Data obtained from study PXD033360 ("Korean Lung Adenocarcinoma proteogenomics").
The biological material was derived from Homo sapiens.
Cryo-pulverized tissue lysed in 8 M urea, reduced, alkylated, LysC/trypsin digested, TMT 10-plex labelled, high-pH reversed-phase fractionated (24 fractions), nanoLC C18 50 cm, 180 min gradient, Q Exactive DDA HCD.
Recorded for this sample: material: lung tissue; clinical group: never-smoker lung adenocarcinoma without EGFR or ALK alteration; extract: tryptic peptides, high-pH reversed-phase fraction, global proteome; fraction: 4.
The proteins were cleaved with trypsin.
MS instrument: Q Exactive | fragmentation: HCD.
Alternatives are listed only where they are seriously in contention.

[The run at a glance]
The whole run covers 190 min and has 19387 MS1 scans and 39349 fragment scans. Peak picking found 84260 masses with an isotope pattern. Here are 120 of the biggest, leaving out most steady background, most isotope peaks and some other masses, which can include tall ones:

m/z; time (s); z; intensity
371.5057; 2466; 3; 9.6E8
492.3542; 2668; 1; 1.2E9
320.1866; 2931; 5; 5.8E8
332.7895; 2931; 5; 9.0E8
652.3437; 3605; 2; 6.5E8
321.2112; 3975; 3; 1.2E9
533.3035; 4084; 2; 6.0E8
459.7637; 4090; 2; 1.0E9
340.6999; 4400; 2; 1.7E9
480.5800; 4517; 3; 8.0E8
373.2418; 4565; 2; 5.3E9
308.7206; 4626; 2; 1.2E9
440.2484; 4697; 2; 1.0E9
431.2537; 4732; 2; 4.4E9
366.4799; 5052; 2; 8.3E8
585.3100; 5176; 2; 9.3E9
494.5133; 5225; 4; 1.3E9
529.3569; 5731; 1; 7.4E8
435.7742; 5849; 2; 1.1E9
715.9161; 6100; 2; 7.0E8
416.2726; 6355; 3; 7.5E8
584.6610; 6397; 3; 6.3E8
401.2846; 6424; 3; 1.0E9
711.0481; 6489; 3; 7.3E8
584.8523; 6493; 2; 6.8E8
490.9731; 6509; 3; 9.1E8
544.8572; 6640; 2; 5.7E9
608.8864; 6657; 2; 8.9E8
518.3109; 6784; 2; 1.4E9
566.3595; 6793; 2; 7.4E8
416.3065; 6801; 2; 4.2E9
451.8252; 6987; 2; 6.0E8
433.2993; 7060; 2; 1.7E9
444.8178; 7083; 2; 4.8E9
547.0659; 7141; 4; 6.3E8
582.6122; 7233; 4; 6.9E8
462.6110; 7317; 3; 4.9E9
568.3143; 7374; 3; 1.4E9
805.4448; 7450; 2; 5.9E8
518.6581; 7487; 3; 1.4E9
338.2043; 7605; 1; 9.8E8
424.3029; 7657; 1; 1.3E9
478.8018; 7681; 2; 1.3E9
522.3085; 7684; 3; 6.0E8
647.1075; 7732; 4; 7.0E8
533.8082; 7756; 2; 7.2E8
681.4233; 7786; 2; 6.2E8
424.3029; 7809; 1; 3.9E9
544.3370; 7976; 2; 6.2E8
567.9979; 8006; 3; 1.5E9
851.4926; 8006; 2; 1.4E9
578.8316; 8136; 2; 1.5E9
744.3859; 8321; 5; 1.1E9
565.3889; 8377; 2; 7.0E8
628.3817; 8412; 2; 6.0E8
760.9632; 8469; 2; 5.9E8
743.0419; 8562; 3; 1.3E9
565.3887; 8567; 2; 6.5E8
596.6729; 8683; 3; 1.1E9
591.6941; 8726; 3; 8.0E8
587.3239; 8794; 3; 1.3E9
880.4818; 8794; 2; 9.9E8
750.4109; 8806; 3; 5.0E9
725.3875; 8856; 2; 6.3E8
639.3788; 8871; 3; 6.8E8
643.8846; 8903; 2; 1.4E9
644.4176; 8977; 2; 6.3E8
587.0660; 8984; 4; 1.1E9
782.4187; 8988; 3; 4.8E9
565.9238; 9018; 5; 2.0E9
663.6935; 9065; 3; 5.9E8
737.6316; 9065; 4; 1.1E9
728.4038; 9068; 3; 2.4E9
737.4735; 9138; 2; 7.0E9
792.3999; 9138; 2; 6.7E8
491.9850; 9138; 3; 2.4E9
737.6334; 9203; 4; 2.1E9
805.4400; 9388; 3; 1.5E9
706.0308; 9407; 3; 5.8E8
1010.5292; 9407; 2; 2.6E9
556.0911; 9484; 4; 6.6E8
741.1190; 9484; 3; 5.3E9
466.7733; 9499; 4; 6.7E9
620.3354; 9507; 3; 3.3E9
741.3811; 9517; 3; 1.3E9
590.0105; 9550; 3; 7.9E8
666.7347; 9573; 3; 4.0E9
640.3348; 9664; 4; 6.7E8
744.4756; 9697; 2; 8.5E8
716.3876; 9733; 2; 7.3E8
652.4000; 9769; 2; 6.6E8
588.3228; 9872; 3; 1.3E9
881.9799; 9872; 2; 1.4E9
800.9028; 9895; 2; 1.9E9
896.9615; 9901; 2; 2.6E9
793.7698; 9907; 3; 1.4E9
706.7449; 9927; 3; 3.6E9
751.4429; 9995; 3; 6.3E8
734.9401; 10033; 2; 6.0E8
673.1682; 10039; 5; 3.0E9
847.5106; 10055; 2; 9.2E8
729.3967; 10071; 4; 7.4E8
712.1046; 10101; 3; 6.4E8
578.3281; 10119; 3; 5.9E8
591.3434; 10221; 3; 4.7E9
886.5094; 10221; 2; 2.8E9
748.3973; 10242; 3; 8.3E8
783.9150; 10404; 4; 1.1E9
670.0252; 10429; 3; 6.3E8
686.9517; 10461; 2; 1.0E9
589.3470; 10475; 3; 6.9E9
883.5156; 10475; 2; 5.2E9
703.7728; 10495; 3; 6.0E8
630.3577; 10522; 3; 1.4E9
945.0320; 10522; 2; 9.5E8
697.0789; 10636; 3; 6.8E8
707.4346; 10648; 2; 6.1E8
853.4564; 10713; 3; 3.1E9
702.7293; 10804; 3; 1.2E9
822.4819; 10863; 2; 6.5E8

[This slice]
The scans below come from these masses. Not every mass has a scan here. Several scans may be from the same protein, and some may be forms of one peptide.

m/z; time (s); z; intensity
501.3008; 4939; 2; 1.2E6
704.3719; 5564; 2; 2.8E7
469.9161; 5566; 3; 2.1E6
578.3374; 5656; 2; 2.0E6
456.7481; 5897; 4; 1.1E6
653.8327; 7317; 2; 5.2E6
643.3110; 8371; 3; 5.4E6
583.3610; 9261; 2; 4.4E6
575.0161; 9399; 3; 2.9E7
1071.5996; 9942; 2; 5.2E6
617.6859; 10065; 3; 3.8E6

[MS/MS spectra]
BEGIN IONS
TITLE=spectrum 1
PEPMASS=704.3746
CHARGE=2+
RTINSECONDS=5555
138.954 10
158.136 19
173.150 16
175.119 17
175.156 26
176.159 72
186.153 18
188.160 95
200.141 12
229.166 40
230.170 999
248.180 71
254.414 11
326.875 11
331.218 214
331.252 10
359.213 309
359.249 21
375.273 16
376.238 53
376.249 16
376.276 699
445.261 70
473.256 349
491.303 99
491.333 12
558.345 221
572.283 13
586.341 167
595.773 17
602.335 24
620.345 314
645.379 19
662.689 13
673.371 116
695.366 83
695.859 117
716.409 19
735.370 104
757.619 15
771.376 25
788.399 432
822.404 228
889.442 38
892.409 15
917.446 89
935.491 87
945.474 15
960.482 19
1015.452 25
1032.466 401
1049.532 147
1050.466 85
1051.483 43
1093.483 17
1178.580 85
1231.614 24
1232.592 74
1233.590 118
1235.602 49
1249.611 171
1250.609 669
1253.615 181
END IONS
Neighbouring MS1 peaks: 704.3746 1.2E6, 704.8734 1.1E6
Assigned peaks:
y1 376.276
y2 491.303
y3 620.345
y4 735.370
y5 822.404
y6 935.491
y7 1049.532
b1 359.213
b2 473.256
b3 586.341
b4 673.371
b5 788.399
b6 917.446
b7 1032.466
y1-NH3 359.249
y3-H2O 602.335
b5-NH3 771.376
a1 331.218
a2 445.261
a3 558.345
a4 645.379
a6 889.442
prec-H2O++ 695.366
prec-NH3++ 695.859
intact tag 230.170
Match: (tmt)-ENLSDEDK(tmt)
Chance of being right: 99%
From: Plastin-1 (PLS1, Q14651)

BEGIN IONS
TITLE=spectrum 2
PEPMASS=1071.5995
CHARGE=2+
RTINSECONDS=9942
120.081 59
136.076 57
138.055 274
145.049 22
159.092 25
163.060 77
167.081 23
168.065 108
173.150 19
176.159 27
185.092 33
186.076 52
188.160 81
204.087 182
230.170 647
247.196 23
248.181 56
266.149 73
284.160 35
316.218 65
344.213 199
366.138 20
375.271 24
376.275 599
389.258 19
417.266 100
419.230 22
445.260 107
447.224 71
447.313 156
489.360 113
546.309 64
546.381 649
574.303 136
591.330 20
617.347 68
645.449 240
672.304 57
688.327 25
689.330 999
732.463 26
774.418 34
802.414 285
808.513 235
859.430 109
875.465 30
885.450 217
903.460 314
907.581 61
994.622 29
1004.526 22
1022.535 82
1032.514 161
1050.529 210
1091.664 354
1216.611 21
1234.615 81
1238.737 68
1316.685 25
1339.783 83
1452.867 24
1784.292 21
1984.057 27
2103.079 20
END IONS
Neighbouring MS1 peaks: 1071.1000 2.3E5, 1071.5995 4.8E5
Assigned peaks:
y1 376.275
y2 489.360
y3 546.381
y4 645.449
y5 808.513
y6 907.581
y8 1091.664
y9 1238.737
y10 1339.783
y11 1452.867
b1 344.213
b2 445.260
b3 574.303
b4 689.330
b5 802.414
b6 903.460
b7 1050.529
b9 1234.615
b4-NH3 672.304
b6-H2O 885.450
b7-H2O 1032.514
b9-H2O 1216.611
a1 316.218
a2 417.266
a3 546.309
a5 774.418
a6 875.465
a7 1022.535
internal PS-H2O 167.081
internal PS 185.092
internal PSV-H2O 266.149
internal PSV 284.160
internal VYVG 419.230
internal PSVY 447.224
F immonium 120.081
Y immonium 136.076
intact tag 230.170
Match: (tmt)-NTEDITFPSVYVGLK(tmt) at M+1
Chance of being right: 99%
From: Tripartite motif-containing protein 16 (TRIM16, O95361)

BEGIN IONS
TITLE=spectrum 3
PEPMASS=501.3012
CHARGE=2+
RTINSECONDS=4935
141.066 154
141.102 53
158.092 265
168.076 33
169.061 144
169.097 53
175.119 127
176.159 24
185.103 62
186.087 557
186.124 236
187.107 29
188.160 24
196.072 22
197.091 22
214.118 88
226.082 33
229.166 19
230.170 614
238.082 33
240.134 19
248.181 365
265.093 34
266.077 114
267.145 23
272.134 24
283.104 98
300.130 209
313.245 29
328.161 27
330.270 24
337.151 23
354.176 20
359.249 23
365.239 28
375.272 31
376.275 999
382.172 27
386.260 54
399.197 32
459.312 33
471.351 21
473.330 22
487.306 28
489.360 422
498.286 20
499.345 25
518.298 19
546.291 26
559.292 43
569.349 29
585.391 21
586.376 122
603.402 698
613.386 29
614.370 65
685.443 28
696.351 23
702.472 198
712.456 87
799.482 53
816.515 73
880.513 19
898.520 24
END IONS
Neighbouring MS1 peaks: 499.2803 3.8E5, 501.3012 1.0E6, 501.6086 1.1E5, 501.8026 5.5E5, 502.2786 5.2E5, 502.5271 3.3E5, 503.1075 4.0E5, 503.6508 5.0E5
Assigned peaks:
y1 376.275
y2 489.360
y3 603.402
y4 702.472
y5 816.515
b2 186.087
b3 300.130
b4 399.197
y1-NH3 359.249
y2-H2O 471.351
y3-H2O 585.391
y3-NH3 586.376
y4-NH3 685.443
y5-NH3 799.482
b2-H2O 168.076
b2-NH3 169.061
b3-NH3 283.104
b4-NH3 382.172
a2 158.092
a3 272.134
internal NV-CO 186.124
internal NV 214.118
internal NVN 328.161
intact tag 230.170
Match: NANVNLK(tmt)
Chance of being right: 99%
From: Ankyrin repeat domain-containing protein 22 (ANKRD22, Q5VYY1)

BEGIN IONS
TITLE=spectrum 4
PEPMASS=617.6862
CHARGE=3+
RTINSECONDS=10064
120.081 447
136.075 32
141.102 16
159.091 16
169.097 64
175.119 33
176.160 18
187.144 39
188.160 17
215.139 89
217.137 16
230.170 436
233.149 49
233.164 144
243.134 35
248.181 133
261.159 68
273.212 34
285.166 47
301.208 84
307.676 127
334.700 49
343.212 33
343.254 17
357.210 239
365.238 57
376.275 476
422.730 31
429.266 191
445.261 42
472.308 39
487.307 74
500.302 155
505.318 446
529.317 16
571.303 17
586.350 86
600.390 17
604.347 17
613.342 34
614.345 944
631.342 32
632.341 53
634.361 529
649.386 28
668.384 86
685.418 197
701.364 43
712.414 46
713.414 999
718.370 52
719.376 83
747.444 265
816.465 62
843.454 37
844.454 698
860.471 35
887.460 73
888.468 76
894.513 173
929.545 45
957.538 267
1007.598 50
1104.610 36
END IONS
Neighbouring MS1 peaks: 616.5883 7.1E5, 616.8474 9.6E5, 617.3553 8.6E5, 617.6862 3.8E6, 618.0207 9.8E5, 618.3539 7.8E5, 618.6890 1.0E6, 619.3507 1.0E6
Assigned peaks:
y1 376.275
y2 505.318
y3 634.361
y4 747.444
y5 894.513
y6 1007.598
b1 301.208
b2 429.266
b3 500.302
b4 614.345
b5 713.414
b6 844.454
b7 957.538
b8 1104.610
y2-H2O 487.307
a1 273.212
a3 472.308
a4 586.350
a5 685.418
a6 816.465
a7 929.545
internal LE-CO 215.139
internal LF-CO 233.164
internal LE 243.134
internal LF 261.159
F immonium 120.081
intact tag 230.170
Match: (tmt)-AQANVMLFLEEK(tmt)
Chance of being right: 99%
From: Tripartite motif-containing protein 16 (TRIM16, O95361) (or a close relative)

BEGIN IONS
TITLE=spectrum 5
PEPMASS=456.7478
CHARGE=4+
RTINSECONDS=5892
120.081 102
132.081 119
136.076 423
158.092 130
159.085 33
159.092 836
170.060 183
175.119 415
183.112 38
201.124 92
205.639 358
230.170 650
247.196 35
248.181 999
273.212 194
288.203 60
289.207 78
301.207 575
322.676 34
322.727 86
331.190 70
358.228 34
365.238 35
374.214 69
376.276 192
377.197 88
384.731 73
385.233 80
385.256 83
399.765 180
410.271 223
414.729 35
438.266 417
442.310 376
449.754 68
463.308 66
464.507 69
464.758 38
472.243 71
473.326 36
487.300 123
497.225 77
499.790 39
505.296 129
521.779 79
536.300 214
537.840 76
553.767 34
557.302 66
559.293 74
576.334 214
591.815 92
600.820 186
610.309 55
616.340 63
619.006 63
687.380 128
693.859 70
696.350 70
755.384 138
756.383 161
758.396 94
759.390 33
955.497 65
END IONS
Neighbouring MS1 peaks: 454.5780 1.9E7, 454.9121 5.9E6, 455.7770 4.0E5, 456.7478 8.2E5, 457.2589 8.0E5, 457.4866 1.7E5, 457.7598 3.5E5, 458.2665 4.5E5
Assigned peaks:
y1 175.119
y3 374.214
y4 487.300
y5 616.340
y6 687.380
y9++ 536.300
y10++ 600.820
y11++ 693.859
b1 301.207
b2 438.266
b4++ 377.197
y1-NH3 158.092
y8-NH3 955.497
y10-H2O++ 591.815
a1 273.212
a2 410.271
W immonium 159.092
intact tag 230.170
Match: (tmt)-AHWEVERAELQAR
Chance of being right: 99%
From: Striatin-3 (STRN3, Q13033)

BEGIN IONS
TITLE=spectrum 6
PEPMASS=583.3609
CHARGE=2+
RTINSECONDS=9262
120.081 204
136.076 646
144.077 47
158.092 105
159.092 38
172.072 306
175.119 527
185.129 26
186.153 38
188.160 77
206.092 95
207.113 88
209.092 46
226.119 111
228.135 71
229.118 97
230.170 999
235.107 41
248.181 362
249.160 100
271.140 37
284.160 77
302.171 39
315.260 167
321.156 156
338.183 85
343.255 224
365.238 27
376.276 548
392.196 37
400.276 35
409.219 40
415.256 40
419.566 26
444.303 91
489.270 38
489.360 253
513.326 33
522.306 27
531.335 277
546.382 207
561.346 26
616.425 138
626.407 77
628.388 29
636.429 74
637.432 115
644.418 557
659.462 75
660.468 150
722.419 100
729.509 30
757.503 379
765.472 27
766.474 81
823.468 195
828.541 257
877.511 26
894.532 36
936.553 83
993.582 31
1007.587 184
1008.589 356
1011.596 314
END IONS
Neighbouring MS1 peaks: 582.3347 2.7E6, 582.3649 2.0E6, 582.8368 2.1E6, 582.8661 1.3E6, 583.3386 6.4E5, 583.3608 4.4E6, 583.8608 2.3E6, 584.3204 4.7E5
Assigned peaks:
y1 175.119
y2 338.183
y3 409.219
y4 522.306
y6 722.419
y7 823.468
b1 343.255
b2 444.303
b3 531.335
b4 644.418
b5 757.503
b6 828.541
y1-NH3 158.092
y2-NH3 321.156
y3-NH3 392.196
b3-H2O 513.326
b4-H2O 626.407
a1 315.260
a4 616.425
a5 729.509
internal LA 185.129
internal AY-CO 207.113
internal AY 235.107
internal TSL-H2O 284.160
internal TSL 302.171
internal TSLL 415.256
Y immonium 136.076
intact tag 230.170
Match: (tmt)-ITSLLAYR
Chance of being right: 99%
From: Protein TASOR (TASOR, Q9UK61)

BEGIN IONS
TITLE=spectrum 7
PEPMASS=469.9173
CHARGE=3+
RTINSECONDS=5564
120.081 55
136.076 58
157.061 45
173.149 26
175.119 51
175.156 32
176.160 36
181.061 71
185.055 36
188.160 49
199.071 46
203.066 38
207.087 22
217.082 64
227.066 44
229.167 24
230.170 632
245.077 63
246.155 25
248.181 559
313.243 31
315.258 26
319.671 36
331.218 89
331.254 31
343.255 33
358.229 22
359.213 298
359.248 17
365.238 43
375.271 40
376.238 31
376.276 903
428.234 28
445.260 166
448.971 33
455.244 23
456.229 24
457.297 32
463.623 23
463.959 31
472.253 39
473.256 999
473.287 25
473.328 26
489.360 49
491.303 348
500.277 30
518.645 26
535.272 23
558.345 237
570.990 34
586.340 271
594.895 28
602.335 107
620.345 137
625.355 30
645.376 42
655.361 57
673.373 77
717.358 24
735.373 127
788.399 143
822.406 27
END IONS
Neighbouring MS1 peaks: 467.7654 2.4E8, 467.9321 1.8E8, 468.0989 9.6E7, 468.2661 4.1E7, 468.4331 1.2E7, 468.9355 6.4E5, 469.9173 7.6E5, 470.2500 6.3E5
Same neutral mass as scan 1, in a different charge state and at about the same time. Recurring here: scan 1's b3, b4, b5, y1, y2, y3, y4 and y5.
Assigned peaks:
y1 376.276
y2 491.303
y2++ 246.155
y3 620.345
y4 735.373
y5 822.406
b1 359.213
b2 473.256
b3 586.340
b4 673.373
b5 788.399
y1-NH3 359.248
y2-H2O 473.287
y3-H2O 602.335
y4-H2O 717.358
b2-H2O 455.244
b2-NH3 456.229
b4-H2O 655.361
a1 331.218
a2 445.260
a3 558.345
a4 645.376
internal SD-H2O 185.055
internal SD 203.066
internal DE-CO 217.082
internal DE-H2O 227.066
internal DE 245.077
intact tag 230.170
Match: (tmt)-ENLSDEDK(tmt)
Chance of being right: 99%
From: Plastin-1 (PLS1, Q14651)

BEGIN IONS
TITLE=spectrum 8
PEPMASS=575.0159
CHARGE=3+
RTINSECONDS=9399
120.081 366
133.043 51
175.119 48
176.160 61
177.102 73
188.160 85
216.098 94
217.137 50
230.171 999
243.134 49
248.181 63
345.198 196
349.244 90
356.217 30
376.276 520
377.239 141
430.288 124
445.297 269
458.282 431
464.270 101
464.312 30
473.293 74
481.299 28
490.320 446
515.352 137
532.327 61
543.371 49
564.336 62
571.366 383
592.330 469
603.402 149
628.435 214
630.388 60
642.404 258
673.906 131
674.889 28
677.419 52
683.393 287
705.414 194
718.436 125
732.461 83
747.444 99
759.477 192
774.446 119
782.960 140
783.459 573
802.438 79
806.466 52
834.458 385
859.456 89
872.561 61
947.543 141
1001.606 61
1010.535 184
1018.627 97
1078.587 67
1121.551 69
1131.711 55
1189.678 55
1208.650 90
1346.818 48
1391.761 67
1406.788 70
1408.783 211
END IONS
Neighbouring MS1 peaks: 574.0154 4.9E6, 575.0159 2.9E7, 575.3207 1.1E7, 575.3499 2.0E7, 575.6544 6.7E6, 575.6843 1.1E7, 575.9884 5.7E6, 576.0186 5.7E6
Assigned peaks:
y1 376.276
y5++ 445.297
y6 1018.627
y7 1131.711
y8++ 630.388
y9++ 673.906
b1 377.239
b2 464.270
b3 592.330
b4 705.414
b5 834.458
b6 947.543
b7 1078.587
y2-NH3 515.352
y3-NH3 628.435
y4-NH3 759.477
y5-NH3 872.561
y6-NH3 1001.606
a1 349.244
a3 564.336
a4 677.419
a5 806.466
internal IEL 356.217
F immonium 120.081
intact tag 230.171
Match: (tmt)-FSQIELMLRK(tmt)
Chance of being right: 99%
From: Ankyrin repeat domain-containing protein 22 (ANKRD22, Q5VYY1)

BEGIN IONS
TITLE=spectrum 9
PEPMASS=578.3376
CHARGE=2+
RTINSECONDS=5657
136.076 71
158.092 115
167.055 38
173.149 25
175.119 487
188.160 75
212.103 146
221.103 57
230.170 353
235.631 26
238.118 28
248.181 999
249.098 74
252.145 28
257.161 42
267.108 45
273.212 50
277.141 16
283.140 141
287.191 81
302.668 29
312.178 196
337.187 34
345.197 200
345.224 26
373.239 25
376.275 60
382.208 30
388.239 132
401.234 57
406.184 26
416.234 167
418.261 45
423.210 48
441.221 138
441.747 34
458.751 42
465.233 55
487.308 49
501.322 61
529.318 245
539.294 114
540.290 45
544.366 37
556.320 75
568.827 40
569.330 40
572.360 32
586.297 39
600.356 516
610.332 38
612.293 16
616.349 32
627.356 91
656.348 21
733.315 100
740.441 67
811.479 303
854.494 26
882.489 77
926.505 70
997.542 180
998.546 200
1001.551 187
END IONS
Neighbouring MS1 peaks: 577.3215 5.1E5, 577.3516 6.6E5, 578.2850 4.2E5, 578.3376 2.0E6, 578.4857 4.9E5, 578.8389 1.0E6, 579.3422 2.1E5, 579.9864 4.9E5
Assigned peaks:
y1 175.119
y3 345.224
y5 556.320
y6 627.356
y7 740.441
y8 811.479
b1 345.197
b2 416.234
b3 529.318
b4 600.356
b7 882.489
y1-NH3 158.092
y2-NH3 257.161
y5-NH3 539.294
y6-NH3 610.332
a2 388.239
a3 501.322
a4 572.360
a7 854.494
prec-H2O++ 569.330
internal PN 212.103
internal APN 283.140
internal PNAV 382.208
intact tag 230.170
Match: (tmt)-DAIAPNAVR
Chance of being right: 99%
From: Plastin-1 (PLS1, Q14651)

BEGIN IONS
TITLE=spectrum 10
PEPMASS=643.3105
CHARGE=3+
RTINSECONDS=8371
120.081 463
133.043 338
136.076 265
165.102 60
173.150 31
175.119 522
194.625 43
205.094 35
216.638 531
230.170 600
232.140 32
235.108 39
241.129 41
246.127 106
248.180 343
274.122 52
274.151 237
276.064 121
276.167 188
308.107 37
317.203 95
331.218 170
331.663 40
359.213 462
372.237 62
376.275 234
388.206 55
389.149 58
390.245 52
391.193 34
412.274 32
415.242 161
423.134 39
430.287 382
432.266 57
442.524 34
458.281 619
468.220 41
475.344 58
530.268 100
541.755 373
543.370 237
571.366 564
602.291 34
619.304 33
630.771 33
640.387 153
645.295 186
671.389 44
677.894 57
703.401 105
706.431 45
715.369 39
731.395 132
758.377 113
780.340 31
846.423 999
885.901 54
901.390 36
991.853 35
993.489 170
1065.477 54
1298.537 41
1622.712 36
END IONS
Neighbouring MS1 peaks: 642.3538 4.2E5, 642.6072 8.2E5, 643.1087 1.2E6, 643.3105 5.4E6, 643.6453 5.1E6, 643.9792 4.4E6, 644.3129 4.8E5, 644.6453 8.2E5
Assigned peaks:
y1 175.119
y2 331.218
y3 432.266
y3++ 216.638
y4++ 274.151
y5++ 331.663
y6++ 388.206
y7++ 468.220
y8++ 541.755
b1 359.213
b2 458.281
b3 571.366
b4 731.395
b5 846.423
b6 993.489
y3-NH3 415.242
y4-NH3 530.268
y5-NH3 645.295
y6-NH3 758.377
y8-NH3 1065.477
a2 430.287
a3 543.370
a4 703.401
internal LC(cam)-CO 246.127
internal LC(cam) 274.122
internal C(cam)D 276.064
internal FC(cam) 308.107
internal LC(cam)D 389.149
internal C(cam)DF 423.134
F immonium 120.081
C(cam) immonium 133.043
intact tag 230.170
Match: (tmt)-EVLC(cam)DFC(cam)LDDTRR
Chance of being right: 99%
From: Tripartite motif-containing protein 16 (TRIM16, O95361)

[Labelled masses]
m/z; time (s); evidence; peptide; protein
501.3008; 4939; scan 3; NANVNLK(tmt); ANKRD22
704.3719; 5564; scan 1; (tmt)-ENLSDEDK(tmt); PLS1
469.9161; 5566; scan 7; (tmt)-ENLSDEDK(tmt); PLS1
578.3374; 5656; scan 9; (tmt)-DAIAPNAVR; PLS1
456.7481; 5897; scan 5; (tmt)-AHWEVERAELQAR; STRN3
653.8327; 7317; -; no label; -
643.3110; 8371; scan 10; (tmt)-EVLC(cam)DFC(cam)LDDTRR; TRIM16
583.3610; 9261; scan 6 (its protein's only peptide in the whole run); (tmt)-ITSLLAYR; TASOR (rests on one peptide)
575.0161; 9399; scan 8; (tmt)-FSQIELMLRK(tmt); ANKRD22
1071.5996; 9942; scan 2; (tmt)-NTEDITFPSVYVGLK(tmt) at M+1; TRIM16
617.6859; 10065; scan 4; (tmt)-AQANVMLFLEEK(tmt); TRIM16 (or a close relative)

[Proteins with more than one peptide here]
- Scans 1, 7 and 9: 2 peptides of Plastin-1 (PLS1, Q14651). These scans cover residues 558-566 and 573-580 of its 629 residues.
- Scans 2, 4 and 10: 3 peptides of Tripartite motif-containing protein 16 (TRIM16, O95361). These scans cover residues 74-86, 229-240 and 290-304 of its 564 residues. 1 of the peptides could also come from a close relative.
- Scans 3 and 8: 2 peptides of Ankyrin repeat domain-containing protein 22 (ANKRD22, Q5VYY1). These scans cover residues 63-69 and 180-189 of its 191 residues.